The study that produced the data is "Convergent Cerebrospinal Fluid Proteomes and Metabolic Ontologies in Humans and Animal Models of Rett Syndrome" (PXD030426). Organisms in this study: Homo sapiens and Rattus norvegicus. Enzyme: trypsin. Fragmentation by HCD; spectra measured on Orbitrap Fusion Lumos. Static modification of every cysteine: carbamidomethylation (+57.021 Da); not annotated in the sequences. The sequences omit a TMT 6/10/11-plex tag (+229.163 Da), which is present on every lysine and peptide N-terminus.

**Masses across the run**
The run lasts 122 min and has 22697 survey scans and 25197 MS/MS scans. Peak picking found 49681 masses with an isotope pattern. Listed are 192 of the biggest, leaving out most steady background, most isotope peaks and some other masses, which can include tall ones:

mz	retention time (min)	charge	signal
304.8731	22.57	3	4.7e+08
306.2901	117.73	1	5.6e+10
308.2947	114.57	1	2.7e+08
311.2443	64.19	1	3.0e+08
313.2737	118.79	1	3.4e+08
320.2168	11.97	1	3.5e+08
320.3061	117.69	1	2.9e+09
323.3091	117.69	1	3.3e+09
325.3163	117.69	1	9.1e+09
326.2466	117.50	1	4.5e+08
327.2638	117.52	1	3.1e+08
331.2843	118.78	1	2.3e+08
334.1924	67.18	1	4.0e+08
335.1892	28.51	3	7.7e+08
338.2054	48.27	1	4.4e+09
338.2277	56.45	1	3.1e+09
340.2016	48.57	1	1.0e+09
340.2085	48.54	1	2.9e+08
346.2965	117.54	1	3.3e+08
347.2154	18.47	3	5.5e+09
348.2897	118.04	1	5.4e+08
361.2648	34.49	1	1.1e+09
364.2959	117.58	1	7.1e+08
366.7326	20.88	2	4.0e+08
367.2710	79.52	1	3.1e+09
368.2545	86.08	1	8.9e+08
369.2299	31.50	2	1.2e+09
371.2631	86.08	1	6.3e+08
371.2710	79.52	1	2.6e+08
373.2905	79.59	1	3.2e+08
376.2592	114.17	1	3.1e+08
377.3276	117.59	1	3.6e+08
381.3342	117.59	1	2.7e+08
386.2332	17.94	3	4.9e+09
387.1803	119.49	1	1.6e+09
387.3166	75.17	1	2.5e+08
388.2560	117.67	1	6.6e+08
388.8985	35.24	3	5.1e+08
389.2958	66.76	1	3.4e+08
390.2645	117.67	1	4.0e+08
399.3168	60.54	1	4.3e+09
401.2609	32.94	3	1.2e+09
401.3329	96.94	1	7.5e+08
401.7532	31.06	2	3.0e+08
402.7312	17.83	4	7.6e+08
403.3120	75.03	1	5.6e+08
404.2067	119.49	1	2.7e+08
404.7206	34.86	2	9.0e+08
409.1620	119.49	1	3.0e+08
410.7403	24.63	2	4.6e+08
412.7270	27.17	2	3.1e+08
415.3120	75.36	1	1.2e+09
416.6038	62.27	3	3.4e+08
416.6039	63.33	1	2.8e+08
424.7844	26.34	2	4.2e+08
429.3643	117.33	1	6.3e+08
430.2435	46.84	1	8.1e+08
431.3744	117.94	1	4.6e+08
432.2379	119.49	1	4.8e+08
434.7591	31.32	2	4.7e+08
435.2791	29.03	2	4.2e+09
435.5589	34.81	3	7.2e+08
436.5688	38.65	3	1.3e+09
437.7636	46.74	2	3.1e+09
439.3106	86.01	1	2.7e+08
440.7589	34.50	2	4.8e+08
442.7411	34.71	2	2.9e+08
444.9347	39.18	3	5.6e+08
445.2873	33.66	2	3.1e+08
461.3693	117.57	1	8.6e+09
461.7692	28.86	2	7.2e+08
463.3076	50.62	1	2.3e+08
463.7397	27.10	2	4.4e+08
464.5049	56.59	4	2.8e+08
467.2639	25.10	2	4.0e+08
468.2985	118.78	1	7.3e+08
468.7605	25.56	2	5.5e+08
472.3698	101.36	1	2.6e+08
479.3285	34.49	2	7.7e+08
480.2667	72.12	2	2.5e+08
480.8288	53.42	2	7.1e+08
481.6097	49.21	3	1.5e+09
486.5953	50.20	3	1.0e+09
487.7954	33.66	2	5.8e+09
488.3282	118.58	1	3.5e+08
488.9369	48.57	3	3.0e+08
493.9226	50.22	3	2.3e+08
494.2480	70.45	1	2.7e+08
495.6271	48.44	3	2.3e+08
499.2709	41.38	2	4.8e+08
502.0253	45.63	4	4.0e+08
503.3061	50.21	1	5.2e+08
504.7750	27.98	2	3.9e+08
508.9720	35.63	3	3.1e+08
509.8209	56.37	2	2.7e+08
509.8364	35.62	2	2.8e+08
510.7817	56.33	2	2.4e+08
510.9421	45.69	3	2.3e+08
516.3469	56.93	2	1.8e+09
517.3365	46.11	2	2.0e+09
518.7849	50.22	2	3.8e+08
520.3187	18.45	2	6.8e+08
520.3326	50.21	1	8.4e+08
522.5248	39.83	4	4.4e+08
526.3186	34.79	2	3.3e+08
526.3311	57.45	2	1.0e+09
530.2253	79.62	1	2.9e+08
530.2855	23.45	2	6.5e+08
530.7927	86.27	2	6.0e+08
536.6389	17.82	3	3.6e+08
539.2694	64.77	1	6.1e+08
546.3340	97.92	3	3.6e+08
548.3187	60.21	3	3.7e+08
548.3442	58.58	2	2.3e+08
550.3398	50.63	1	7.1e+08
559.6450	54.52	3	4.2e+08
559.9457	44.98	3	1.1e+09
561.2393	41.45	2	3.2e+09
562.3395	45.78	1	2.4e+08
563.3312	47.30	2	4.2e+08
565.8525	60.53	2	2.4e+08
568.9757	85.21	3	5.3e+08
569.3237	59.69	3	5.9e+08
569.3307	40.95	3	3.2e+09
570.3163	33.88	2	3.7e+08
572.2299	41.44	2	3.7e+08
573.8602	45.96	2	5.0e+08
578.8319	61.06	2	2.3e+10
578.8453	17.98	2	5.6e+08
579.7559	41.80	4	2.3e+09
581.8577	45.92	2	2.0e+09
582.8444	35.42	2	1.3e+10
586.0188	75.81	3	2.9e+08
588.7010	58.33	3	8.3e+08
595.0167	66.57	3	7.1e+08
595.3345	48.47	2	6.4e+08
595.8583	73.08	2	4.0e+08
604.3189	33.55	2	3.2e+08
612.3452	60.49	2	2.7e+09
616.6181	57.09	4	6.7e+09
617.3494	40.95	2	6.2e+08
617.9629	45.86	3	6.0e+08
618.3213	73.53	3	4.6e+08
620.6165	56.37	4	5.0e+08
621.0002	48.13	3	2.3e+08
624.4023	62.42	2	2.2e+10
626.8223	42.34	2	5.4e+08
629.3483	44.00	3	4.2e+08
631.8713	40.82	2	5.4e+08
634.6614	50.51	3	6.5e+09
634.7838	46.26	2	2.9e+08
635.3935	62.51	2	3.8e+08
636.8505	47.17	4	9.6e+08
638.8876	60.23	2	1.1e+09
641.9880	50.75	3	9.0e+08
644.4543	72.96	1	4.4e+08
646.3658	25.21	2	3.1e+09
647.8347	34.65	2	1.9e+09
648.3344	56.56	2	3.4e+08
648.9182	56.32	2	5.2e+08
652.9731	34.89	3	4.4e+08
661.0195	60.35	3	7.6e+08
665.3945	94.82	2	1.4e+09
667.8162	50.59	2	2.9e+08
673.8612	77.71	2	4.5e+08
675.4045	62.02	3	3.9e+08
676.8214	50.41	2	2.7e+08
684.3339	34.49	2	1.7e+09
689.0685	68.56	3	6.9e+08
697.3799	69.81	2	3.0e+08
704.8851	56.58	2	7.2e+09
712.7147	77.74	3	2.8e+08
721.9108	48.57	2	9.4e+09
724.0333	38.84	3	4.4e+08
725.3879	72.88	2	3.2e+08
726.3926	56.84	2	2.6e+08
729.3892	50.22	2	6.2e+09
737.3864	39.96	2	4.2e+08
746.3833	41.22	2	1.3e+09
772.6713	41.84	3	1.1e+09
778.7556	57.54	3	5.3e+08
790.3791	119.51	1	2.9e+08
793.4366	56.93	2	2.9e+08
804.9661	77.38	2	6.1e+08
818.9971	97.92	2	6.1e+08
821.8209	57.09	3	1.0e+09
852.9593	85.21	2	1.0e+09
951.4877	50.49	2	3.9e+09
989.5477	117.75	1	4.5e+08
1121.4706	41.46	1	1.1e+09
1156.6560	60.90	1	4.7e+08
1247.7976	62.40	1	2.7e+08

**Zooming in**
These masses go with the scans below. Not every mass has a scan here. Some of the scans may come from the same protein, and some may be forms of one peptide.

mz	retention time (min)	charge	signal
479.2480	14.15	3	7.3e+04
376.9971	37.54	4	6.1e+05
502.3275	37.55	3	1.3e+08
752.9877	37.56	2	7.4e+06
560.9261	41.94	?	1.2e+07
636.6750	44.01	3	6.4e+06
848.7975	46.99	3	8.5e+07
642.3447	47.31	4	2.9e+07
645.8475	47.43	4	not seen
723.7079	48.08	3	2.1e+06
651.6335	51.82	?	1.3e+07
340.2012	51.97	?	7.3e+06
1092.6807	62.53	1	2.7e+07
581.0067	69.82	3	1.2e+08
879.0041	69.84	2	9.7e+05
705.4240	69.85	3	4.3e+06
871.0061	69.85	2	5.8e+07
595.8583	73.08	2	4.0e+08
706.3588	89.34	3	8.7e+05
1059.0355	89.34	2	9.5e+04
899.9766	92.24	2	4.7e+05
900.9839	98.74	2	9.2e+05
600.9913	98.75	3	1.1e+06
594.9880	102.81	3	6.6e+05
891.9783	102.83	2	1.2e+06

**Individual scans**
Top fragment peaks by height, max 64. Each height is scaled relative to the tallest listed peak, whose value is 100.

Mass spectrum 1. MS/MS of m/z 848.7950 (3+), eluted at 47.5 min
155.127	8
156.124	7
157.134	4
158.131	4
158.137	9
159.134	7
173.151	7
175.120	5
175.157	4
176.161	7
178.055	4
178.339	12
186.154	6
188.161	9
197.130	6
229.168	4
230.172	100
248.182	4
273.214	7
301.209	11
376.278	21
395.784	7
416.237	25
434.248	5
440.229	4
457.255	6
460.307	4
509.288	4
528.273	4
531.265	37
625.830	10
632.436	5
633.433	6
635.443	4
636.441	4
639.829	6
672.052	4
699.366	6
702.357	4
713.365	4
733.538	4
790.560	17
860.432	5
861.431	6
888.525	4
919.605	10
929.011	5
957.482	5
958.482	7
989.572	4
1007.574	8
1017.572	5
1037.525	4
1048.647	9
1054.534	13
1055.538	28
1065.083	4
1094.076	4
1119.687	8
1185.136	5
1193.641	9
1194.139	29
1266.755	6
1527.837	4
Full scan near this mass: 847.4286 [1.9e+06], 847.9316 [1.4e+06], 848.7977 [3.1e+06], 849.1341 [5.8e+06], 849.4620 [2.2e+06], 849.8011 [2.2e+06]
Rank 1: ADDKETCFAEEGKK
Match confidence: 0.99
Close rivals: none
Assigned peaks: tag ion at 230.172, b3+ at 531.265, b2+ at 416.237, y1+ at 376.278, y3+ at 790.560, b1+ at 301.209, y4+ at 919.605, y5+ at 1048.647, y6+ at 1119.687, y11++ at 1007.574, a1+ at 273.214, y3++ at 395.784, b7++ at 639.829, y7+ at 1266.755, b5+ at 1017.572, y12++ at 1065.083, y9+ at 1527.837, a5+ at 989.572, b8++ at 713.365, y2+ at 733.538, y4++ at 460.307, b4+ at 888.525, b5++ at 509.288, y11+++ at 672.052

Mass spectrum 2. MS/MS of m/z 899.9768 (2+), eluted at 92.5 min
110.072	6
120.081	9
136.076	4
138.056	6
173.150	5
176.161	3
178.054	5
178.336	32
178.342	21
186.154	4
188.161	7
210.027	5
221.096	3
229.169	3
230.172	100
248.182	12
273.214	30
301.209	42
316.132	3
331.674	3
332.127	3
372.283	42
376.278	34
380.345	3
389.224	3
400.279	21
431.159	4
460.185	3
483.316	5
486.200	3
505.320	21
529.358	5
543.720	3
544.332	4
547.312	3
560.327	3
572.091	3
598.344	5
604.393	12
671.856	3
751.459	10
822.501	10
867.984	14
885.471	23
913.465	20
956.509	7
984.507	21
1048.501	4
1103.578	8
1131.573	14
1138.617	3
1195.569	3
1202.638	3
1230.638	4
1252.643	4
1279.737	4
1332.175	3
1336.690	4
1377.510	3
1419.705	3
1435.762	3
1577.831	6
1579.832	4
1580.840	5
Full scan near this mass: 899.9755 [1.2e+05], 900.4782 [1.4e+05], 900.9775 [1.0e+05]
Rank 1: AVM[+15.9949]DD[-18.0106]FAAFVEK
Match confidence: 0.55
Close rivals: AVM[+15.9949]D[-18.0106]DFAAFVEK (0.30); something else (0.15)
The fragments leave the site open.
Assigned peaks (best match): tag ion at 230.172, b1+ at 301.209, a2+ at 372.283, y1+ at 376.278, a1+ at 273.214, y2+ at 505.320, b2+ at 400.279, b8-CH4SO+ at 984.507, b7-CH4SO+ at 913.465, parent-CH4SO++ at 867.984, b9-CH4SO+ at 1131.573, y3+ at 604.393, y5+ at 822.501, y4+ at 751.459, immonium F at 120.081, b4-CH4SO+ at 598.344, b3-CH4SO+ at 483.316, b10-CH4SO+ at 1230.638, b8+ at 1048.501, y9+ at 1252.643, internal-DD[-18.0106]FA at 431.159, internal-D[-18.0106]FA at 316.132, b3+ at 547.312, b9+ at 1195.569

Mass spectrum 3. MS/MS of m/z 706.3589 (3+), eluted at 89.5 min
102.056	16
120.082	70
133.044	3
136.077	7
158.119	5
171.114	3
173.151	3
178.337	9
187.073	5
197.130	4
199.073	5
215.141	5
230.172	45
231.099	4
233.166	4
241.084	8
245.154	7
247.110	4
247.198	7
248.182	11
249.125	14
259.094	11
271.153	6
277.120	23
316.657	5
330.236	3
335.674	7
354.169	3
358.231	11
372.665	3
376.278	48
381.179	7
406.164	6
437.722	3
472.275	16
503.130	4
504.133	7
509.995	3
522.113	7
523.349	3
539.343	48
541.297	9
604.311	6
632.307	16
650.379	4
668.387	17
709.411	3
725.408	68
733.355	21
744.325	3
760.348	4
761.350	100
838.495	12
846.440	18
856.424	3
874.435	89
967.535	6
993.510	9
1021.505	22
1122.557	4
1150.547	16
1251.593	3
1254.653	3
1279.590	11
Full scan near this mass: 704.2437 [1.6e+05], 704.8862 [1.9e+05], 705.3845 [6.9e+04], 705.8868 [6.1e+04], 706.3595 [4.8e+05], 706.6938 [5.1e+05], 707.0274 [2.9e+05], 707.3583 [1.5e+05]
Rank 1: QNCELFEQ[+0.9840]LGEYK
Match confidence: 0.99
Close rivals: none
Assigned peaks: b4+ at 761.350, b5+ at 874.435, immonium F at 120.082, y4+ at 725.408, y1+ at 376.278, y2+ at 539.343, tag ion at 230.172, internal-FE at 277.120, b6+ at 1021.505, a4+ at 733.355, a5+ at 846.440, y3+ at 668.387, b3+ at 632.307, immonium E at 102.056, b7+ at 1150.547, b2+ at 472.275, internal-FE-CO at 249.125, y5+ at 838.495, b1+ at 358.231, internal-EQ[+0.9840] at 259.094, b8+ at 1279.590, a6+ at 993.510, internal-EQ[+0.9840]-H2O at 241.084, immonium Y at 136.077, internal-FEQ[+0.9840] at 406.164, a3+ at 604.311, y6+ at 967.535, internal-GE at 187.073, a7+ at 1122.557, y3-H2O+ at 650.379, internal-EQ[+0.9840]-CO at 231.099, b5-H2O+ at 856.424, b4-NH3+ at 744.325, internal-LG at 171.114, a1+ at 330.236, a8+ at 1251.593, immonium C(cam) at 133.044

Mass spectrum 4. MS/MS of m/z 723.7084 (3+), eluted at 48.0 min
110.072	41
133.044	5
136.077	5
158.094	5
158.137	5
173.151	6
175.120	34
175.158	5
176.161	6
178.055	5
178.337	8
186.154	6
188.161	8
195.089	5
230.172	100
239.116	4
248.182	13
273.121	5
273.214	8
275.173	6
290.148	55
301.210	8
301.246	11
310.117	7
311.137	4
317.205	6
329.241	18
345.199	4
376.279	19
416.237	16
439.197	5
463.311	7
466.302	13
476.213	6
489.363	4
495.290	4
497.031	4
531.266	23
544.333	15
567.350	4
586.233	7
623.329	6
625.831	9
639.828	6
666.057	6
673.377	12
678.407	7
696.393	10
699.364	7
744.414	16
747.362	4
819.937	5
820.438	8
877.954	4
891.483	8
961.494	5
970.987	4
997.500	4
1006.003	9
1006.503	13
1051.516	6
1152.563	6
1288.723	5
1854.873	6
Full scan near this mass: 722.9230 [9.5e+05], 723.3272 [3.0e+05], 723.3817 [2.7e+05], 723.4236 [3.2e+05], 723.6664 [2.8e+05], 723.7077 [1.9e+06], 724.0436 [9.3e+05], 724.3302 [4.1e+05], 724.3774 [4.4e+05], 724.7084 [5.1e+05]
Compared with scan 1, this peptide measures about 375.26 Da lighter. The peaks in common include scan 1's b1+, b2+, b3+, b7++ and y1+. Moved by the same mass: that scan's y4+ to 544.333 (y3+ here), y5+ to 673.377 (y4+ here), y6+ to 744.414 (y5+ here), y7+ to 891.483 (y6+ here), y9+ to 1152.563 (y8+ here).
Rank 1: ADDKETCFAEE[-18.0106]GK
Match confidence: 0.75
Close rivals: ADDKETCFAE[-18.0106]EGK (0.10)
The fragments leave the site open.
Assigned peaks (best match): tag ion at 230.172, b3+ at 531.266, y1+ at 376.279, b2+ at 416.237, y5+ at 744.414, y3+ at 544.333, y4+ at 673.377, a1+ at 273.214, y6+ at 891.483, b1+ at 301.210, y10++ 13C at 820.438, b7++ at 639.828, y8+ at 1152.563, y7+ at 1051.516, y10++ at 819.937, immonium C(cam) at 133.044

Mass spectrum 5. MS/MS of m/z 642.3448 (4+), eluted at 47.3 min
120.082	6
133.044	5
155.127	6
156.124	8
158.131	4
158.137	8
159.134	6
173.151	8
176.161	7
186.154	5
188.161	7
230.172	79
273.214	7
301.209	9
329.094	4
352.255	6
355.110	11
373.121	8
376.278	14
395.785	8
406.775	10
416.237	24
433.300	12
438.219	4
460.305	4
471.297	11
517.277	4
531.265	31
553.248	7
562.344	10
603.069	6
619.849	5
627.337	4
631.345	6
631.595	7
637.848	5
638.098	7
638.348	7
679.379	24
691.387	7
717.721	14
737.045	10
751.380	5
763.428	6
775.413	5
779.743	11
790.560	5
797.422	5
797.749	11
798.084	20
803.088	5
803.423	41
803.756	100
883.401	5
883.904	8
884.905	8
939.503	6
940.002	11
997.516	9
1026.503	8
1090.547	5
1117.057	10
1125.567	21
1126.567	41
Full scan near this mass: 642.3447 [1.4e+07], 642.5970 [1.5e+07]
Compared with scan 1, this peptide measures about 21.99 Da heavier. Recurring here: scan 1's b1+, b2+, b3+, y1+, y3+, y3++ and y4++. Moved by the same mass, divided by the ion's charge: that scan's y11+++ to 679.379.
Rank 1: ADDKETCFAEEGKK with a sodium ion in place of a proton (+21.982 Da) (unlocalised)
Match confidence: 0.90
Close rivals: none
Assigned peaks: tag ion at 230.172, b3+ at 531.265, y11+++ at 679.379, b2+ at 416.237, y1+ at 376.278, y12+++ at 717.721, b1+ at 301.209, y3++ at 395.785, parent-NH3++++ 13C at 638.348, parent-NH3++++ at 638.098, a1+ at 273.214, immonium F at 120.082, y3+ at 790.560, parent-H2O++++ at 637.848, y9++ at 775.413, immonium C(cam) at 133.044, y4++ at 460.305, y9+++ at 517.277

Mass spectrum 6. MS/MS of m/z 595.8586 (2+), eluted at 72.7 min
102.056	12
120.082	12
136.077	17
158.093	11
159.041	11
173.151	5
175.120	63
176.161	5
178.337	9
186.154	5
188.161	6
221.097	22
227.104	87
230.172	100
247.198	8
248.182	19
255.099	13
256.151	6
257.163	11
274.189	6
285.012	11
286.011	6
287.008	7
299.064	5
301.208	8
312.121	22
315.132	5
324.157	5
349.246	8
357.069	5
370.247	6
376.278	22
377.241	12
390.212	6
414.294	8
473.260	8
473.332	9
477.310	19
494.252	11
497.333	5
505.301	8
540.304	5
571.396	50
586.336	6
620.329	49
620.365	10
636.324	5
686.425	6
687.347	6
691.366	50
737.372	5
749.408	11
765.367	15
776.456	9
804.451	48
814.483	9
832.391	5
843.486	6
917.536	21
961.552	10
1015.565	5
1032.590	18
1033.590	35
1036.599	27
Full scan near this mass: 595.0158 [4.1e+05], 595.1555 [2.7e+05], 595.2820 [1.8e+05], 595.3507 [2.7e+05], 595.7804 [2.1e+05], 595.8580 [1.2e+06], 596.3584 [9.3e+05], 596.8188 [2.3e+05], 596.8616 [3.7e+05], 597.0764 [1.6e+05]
Rank 1: FQN[+0.9840]ALLVR
Match confidence: 0.45
Close rivals: FQN[+0.9840]ALIVR (0.45); FQN[+0.9840]AILVR (0.10)
These differ only by I and L, which have the same mass.
Assigned peaks (best match): tag ion at 230.172, y1+ at 175.120, y5+ at 571.396, b4+ at 691.366, b3+ at 620.329, b5+ at 804.451, b6+ at 917.536, a2+ at 477.310, immonium F at 120.082, b1+ at 377.241, y1-NH3+ at 158.093, y2-NH3+ at 257.163, a5+ at 776.456, y7+ at 814.483, a1+ at 349.246, b2+ at 505.301, y3-NH3+ at 370.247, y2+ at 274.189, y6+ at 686.425, internal-QN[+0.9840]A at 315.132

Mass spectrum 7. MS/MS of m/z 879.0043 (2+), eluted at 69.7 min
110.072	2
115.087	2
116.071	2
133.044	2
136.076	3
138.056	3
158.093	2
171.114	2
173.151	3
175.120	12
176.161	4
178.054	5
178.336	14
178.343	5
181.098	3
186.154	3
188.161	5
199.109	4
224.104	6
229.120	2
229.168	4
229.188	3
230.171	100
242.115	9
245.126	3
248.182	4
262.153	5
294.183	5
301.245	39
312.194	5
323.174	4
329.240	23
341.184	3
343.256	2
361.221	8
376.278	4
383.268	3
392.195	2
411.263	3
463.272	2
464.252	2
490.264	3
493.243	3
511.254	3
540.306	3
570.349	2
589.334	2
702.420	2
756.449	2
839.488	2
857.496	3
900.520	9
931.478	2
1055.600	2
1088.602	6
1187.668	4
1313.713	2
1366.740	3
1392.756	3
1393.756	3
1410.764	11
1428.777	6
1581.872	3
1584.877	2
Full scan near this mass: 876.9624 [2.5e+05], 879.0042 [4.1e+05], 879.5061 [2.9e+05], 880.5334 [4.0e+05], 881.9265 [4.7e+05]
Rank 1: VP[+15.9949]QVSTPTLVEVSR
Match confidence: 0.65
Close rivals: something else (0.35)
Assigned peaks: tag ion at 230.171, a1+ at 301.245, b1+ at 329.240, y1+ at 175.120, y13-H2O+ at 1410.764, y8+ at 900.520, y3+ at 361.221, y13+ at 1428.777, y10+ at 1088.602, y2+ at 262.153, internal-PTL-H2O at 294.183, internal-PTL at 312.194, y11+ at 1187.668, internal-PTLVE at 540.306, b6+ at 857.496, internal-PTLV at 411.263, internal-P[+15.9949]QV at 341.184, y2-NH3+ at 245.126, y4+ at 490.264, y1-NH3+ at 158.093, y5+ at 589.334, b5+ at 756.449, b6-H2O+ at 839.488, y6+ at 702.420, b3+ at 570.349, b8+ at 1055.600

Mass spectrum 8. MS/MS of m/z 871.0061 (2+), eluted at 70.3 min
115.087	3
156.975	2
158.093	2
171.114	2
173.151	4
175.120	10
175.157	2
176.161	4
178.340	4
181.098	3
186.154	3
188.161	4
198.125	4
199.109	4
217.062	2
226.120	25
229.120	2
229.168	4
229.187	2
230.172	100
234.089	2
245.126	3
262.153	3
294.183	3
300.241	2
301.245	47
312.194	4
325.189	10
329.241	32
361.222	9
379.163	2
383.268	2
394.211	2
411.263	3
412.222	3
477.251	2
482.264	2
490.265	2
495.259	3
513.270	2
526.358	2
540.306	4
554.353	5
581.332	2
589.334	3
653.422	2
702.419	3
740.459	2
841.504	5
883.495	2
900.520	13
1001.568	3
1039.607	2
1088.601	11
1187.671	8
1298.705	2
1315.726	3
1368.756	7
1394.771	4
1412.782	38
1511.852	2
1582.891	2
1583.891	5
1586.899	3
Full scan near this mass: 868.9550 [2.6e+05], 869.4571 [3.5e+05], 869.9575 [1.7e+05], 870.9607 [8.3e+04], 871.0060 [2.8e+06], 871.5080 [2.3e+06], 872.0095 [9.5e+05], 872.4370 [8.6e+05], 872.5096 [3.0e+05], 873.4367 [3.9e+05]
Rank 1: VPQVSTPTLVEVSR
Match confidence: 0.99
Close rivals: none
Assigned peaks: tag ion at 230.172, a1+ at 301.245, y13+ at 1412.782, b1+ at 329.241, internal-PQ at 226.120, y8+ at 900.520, y10+ at 1088.601, internal-PQV at 325.189, y1+ at 175.120, y3+ at 361.222, y11+ at 1187.671, b3+ at 554.353, b6+ at 841.504, y13-H2O+ at 1394.771, internal-PTL at 312.194, internal-PQ-CO at 198.125, internal-TP at 199.109, internal-PTLVE at 540.306, internal-PTL-H2O at 294.183, y2-NH3+ at 245.126, internal-PTLV at 411.263, y9+ at 1001.568, internal-TP-H2O at 181.098, internal-PQVS at 412.222, y2+ at 262.153, y6+ at 702.419, y5+ at 589.334, y12+ at 1315.726, y4+ at 490.265, internal-PQVST at 513.270, b4+ at 653.422, b5+ at 740.459, y1-NH3+ at 158.093, b8+ at 1039.607, y12-NH3+ at 1298.705, internal-VE at 229.120, internal-TP-CO at 171.114, y8-NH3+ at 883.495, a3+ at 526.358

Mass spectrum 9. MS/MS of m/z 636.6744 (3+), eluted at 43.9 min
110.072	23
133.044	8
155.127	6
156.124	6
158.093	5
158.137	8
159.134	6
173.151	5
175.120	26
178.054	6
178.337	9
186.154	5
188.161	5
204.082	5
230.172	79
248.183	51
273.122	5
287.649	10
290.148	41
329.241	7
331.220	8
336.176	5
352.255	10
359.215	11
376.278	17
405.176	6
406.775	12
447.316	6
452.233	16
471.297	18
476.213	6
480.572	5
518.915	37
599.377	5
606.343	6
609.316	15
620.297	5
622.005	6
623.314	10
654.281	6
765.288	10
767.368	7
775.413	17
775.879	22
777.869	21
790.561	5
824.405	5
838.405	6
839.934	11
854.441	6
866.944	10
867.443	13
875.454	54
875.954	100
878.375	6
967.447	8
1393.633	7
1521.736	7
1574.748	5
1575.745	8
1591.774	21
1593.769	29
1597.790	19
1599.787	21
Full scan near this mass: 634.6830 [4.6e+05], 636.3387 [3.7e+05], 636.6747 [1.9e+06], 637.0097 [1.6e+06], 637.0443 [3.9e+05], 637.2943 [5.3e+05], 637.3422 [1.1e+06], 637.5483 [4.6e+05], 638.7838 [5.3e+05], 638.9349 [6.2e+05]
Rank 1: ETCFAEEGKK + a sodium ion in place of a proton (+21.982 Da) (site open)
Match confidence: 0.40
Close rivals: something else (0.60)
Assigned peaks: tag ion at 230.172, y4++ at 471.297, y1+ at 376.278, y9++ at 775.413, b1+ at 359.215, b6+ at 967.447, a1+ at 331.220, immonium C(cam) at 133.044, b4+ at 767.368, b5+ at 838.405, y3+ at 790.561, b3+ at 620.297

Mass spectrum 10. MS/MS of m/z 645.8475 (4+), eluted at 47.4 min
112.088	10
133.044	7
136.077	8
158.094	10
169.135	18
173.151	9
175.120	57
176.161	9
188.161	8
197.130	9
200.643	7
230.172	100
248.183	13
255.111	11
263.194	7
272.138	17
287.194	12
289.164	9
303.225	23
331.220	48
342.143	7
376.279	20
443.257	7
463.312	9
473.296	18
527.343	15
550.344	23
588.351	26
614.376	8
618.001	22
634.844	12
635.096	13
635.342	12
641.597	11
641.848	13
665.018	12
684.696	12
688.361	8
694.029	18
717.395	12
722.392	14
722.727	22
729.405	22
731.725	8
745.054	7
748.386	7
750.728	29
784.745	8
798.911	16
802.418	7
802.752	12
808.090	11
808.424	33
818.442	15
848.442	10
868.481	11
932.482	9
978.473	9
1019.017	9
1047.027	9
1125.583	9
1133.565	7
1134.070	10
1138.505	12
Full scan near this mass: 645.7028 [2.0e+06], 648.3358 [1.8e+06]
Rank 1: TPVSDRVTKCCTESLVNR
Match confidence: 0.99
Close rivals: none
Assigned peaks: tag ion at 230.172, y1+ at 175.120, b1+ at 331.220, y17+++ at 750.728, y5+ at 588.351, a1+ at 303.225, y13+++ at 618.001, b5+ at 729.405, internal-PV-CO at 169.135, b14+++ at 694.029, y2-NH3+ at 272.138, y11++ at 798.911, b3+ at 527.343, y7+ at 818.442, parent-NH3++++ 13C at 641.848, y9+ at 1138.505, b13+++ at 665.018, y6+ at 717.395, b6-NH3+ at 868.481, parent-NH3++++ at 641.597, immonium R-NH3 at 112.088, y1-NH3+ at 158.094, y12++ at 848.442, y8+ at 978.473, y2+ at 289.164, y15-NH3++ at 1019.017, internal-PV at 197.130, y17++ at 1125.583, b15+++ at 731.725, b4+ at 614.376, b6++ at 443.257, immonium C(cam) at 133.044, y10++ at 748.386

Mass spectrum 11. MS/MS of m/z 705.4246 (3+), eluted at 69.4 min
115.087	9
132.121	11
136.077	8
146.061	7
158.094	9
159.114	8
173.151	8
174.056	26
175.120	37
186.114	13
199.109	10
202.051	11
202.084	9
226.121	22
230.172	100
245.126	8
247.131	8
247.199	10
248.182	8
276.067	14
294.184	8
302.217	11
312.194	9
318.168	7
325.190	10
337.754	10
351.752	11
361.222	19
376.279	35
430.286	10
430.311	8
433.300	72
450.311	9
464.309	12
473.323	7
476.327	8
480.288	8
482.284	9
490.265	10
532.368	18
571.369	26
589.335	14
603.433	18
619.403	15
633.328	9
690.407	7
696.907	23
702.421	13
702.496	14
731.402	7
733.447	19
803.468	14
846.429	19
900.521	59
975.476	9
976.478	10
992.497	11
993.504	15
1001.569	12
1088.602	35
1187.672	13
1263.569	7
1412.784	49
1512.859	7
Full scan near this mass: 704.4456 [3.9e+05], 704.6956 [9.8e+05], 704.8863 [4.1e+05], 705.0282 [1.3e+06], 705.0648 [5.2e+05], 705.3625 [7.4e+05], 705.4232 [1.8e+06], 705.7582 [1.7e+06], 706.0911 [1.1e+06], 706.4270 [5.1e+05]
Rank 1: none found

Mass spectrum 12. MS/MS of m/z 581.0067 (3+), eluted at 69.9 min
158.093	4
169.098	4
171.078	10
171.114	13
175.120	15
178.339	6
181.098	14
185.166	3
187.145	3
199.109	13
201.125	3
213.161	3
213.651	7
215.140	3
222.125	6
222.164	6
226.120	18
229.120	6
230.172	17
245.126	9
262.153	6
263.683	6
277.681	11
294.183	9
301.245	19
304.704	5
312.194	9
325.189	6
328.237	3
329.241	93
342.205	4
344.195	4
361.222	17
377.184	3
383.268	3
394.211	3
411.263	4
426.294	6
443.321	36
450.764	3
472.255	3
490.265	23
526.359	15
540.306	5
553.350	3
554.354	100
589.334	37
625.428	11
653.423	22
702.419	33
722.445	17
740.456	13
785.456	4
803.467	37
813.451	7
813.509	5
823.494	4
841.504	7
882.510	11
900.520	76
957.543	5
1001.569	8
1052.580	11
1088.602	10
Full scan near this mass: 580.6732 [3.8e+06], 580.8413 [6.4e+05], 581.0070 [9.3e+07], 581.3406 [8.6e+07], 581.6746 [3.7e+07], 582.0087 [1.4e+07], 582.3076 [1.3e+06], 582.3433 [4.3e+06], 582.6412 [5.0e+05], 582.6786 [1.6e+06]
Same neutral mass as scan 8, at another charge and at about the same time. Recurring here: scan 8's y2+, y3+, y4+, y5+, y6+, y8+, y9+ and y10+.
Rank 1: VPQVSTPTLVEVSR
Match confidence: 0.99
Close rivals: none
Assigned peaks: b3+ at 554.354, b1+ at 329.241, y8+ at 900.520, y5+ at 589.334, y7+ at 803.467, y6+ at 702.419, y4+ at 490.265, b4+ at 653.423, a1+ at 301.245, internal-PQ at 226.120, y3+ at 361.222, tag ion at 230.172, b5-H2O+ at 722.445, a3+ at 526.359, y1+ at 175.120, internal-TP-H2O at 181.098, internal-TP-CO at 171.114, internal-TP at 199.109, b5+ at 740.456, a4+ at 625.428, y8-H2O+ at 882.510, y10+ at 1088.602, internal-PTL-H2O at 294.183, internal-PTL at 312.194, y2-NH3+ at 245.126, y9+ at 1001.569, b6+ at 841.504, internal-VE at 229.120, y2+ at 262.153, b2+ at 426.294, internal-PQV at 325.189, a6+ at 813.509, internal-PTLVE at 540.306, b6-H2O+ at 823.494, internal-PTLV at 411.263, y3-NH3+ at 344.195, internal-LVE at 342.205, y1-NH3+ at 158.093, y7-H2O+ at 785.456, y8++ at 450.764, internal-TL at 215.140, internal-LV at 213.161, y4-H2O+ at 472.255, internal-LV-CO at 185.166, internal-TL-CO at 187.145, internal-VE-CO at 201.125

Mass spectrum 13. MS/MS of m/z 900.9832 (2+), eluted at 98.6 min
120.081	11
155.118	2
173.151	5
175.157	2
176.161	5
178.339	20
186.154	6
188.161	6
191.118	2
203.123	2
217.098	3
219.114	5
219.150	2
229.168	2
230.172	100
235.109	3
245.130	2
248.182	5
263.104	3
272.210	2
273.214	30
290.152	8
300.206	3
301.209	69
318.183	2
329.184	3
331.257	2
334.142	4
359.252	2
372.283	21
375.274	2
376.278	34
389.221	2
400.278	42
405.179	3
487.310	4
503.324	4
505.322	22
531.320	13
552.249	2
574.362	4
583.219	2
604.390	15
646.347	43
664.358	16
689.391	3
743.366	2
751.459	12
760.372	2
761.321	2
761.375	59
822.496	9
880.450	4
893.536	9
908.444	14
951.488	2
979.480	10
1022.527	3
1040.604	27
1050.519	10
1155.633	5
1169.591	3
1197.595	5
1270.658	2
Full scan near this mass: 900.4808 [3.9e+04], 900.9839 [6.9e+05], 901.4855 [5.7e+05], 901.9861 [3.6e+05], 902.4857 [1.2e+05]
Rank 1: AVMDDFAAFVEK
Match confidence: 0.99
Close rivals: none
Assigned peaks: tag ion at 230.172, b1+ at 301.209, b5+ at 761.375, b4+ at 646.347, b2+ at 400.278, y1+ at 376.278, a1+ at 273.214, y7+ at 1040.604, y2+ at 505.322, a2+ at 372.283, y3+ at 604.390, b6+ at 908.444, b3+ at 531.320, y4+ at 751.459, immonium F at 120.081, b7+ at 979.480, b8+ at 1050.519, y6+ at 893.536, y5+ at 822.496, internal-FAA at 290.152, internal-FA at 219.114, y8+ at 1155.633, b9+ at 1197.595, internal-DFA at 334.142, y2-H2O+ at 487.310, a3+ at 503.324, a6+ at 880.450, internal-DF-CO at 235.109, internal-DF at 263.104, a9+ at 1169.591, internal-DFAA at 405.179, a8+ at 1022.527, internal-AAFV at 389.221, y9+ at 1270.658, b5-H2O+ at 743.366, a7+ at 951.488, internal-FA-CO at 191.118, y1-NH3+ at 359.252, internal-AFV at 318.183

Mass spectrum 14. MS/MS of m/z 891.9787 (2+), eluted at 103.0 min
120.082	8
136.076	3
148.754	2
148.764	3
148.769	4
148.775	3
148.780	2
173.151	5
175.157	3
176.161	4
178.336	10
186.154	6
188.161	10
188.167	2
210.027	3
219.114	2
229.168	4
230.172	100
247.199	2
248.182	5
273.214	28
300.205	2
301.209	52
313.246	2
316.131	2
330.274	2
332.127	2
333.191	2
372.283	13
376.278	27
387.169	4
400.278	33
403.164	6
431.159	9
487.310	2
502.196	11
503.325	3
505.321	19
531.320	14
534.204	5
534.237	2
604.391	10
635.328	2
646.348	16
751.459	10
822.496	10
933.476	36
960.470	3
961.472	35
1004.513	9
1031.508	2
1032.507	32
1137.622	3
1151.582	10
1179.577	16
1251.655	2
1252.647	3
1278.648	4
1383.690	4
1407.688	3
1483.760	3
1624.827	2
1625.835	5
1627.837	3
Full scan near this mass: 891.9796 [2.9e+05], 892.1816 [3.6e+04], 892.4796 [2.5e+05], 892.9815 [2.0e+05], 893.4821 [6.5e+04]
Compared with scan 13, the neutral mass is about 18.01 Da lighter. Shared peaks include scan 13's b2+, b3+, b4+, y1+, y2+, y3+, y4+ and y5+. Moved by the same mass: that scan's b7+ to 961.472, b8+ to 1032.507, b9+ to 1179.577, y8+ to 1137.622, y9+ to 1252.647.
Rank 1: AVMDD[-18.0106]FAAFVEK
Match confidence: 0.85
Close rivals: something else (0.15)
Assigned peaks: tag ion at 230.172, b1+ at 301.209, a7+ at 933.476, b7+ at 961.472, b2+ at 400.278, b8+ at 1032.507, a1+ at 273.214, y1+ at 376.278, y2+ at 505.321, b9+ at 1179.577, b4+ at 646.348, b3+ at 531.320, a2+ at 372.283, y5+ at 822.496, a9+ at 1151.582, y3+ at 604.391, y4+ at 751.459, a8+ at 1004.513, internal-DD[-18.0106]FA at 431.159, immonium F at 120.082, internal-D[-18.0106]FAA at 387.169, b10+ at 1278.648, y10+ at 1383.690, y9+ at 1252.647, y8+ at 1137.622, a3+ at 503.325, b11+ at 1407.688, y2-H2O+ at 487.310, internal-D[-18.0106]FA at 316.131, internal-FA at 219.114

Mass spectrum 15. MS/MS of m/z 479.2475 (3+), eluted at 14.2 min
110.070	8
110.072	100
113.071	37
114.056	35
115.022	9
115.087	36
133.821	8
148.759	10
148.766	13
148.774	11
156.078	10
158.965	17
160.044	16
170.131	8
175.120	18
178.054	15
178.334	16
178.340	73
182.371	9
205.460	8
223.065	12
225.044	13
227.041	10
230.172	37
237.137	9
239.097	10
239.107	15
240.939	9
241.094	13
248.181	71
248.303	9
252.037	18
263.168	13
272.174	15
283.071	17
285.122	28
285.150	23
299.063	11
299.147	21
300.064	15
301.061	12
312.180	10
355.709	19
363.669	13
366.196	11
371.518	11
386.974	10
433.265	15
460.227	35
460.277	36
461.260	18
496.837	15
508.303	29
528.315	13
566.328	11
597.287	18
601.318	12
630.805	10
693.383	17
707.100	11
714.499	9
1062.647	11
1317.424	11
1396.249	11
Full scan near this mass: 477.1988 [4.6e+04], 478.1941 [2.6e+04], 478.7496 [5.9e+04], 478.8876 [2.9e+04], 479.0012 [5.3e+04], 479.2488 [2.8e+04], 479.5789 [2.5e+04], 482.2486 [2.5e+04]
Rank 1: DDHEGQPRPR
Match confidence: 0.98
Close rivals: none
Assigned peaks: immonium H at 110.072, tag ion at 230.172, b2+ at 460.227, y4-NH3+ at 508.303, b3++ at 299.147, y6++ at 355.709, b3+ at 597.287, y1+ at 175.120, y6-NH3+ at 693.383, y2+ at 272.174, b4++ at 363.669, y4++ at 263.168

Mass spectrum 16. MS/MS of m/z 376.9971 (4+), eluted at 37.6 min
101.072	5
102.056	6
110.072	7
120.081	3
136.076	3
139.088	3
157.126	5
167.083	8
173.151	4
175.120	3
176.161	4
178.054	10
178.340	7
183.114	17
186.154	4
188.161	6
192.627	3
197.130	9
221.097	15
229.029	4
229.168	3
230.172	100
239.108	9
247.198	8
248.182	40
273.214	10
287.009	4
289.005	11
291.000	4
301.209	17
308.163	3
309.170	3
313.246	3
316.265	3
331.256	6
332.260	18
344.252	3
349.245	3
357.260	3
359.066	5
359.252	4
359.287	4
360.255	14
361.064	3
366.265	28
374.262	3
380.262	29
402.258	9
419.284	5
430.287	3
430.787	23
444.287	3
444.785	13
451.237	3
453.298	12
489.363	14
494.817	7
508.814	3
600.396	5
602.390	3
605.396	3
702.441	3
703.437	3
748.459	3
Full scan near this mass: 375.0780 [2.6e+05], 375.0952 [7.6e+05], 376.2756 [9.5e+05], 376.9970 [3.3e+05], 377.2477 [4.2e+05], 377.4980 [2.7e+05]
Rank 1: ATKEQLK
Match confidence: 0.95
Close rivals: none
Assigned peaks: tag ion at 230.172, b3++ at 380.262, b1+ at 301.209, y2+ at 489.363, b4++ at 444.785, a1+ at 273.214, b2+ at 402.258, immonium E at 102.056, immonium Q at 101.072, y3-NH3+ at 600.396, y1-NH3+ at 359.252, b5++ at 508.814, a2+ at 374.262

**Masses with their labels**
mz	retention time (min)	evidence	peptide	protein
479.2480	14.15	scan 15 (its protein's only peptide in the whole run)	DDHEGQPRPR	NXPH3 (rests on one peptide)
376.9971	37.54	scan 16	ATKEQLK	ALB
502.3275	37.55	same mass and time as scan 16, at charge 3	ATKEQLK	ALB
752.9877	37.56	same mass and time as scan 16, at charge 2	ATKEQLK	ALB
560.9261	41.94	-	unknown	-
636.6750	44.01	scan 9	ETCFAEEGKK with a sodium ion in place of a proton (+21.982 Da) (unlocalised) (only a guess)	ALB, if the peptide is right
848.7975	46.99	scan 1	ADDKETCFAEEGKK	ALB
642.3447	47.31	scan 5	ADDKETCFAEEGKK + a sodium ion in place of a proton (+21.982 Da) (site open)	ALB
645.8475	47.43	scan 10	TPVSDRVTKCCTESLVNR	ALB
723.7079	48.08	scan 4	ADDKETCFAEE[-18.0106]GK (site uncertain)	ALB
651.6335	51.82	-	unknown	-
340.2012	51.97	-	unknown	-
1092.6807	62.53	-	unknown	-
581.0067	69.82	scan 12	VPQVSTPTLVEVSR	ALB
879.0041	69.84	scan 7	VP[+15.9949]QVSTPTLVEVSR (uncertain)	ALB, if the peptide is right
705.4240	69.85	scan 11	unknown	-
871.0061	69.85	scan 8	VPQVSTPTLVEVSR	ALB
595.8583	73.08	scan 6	FQN[+0.9840]ALLVR (I or L uncertain)	ALB
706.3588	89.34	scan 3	QNCELFEQ[+0.9840]LGEYK	ALB
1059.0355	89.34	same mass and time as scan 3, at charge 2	QNCELFEQ[+0.9840]LGEYK	ALB
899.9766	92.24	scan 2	AVM[+15.9949]DD[-18.0106]FAAFVEK (site uncertain)	ALB
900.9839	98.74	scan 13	AVMDDFAAFVEK	ALB
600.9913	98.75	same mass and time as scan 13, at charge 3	AVMDDFAAFVEK	ALB
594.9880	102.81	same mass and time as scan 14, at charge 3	AVMDD[-18.0106]FAAFVEK	ALB
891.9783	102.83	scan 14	AVMDD[-18.0106]FAAFVEK	ALB

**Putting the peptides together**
- Scans 1, 2, 3, 4, 5, 6, 8, 10, 12, 13, 14 and 16: 8 peptides of Albumin (ALB, P02768, Homo sapiens). These scans cover residues 414-434, 439-452, 491-508, 563-581 and 585-598 of its 609 residues. Scans 7 and 9 may belong here too.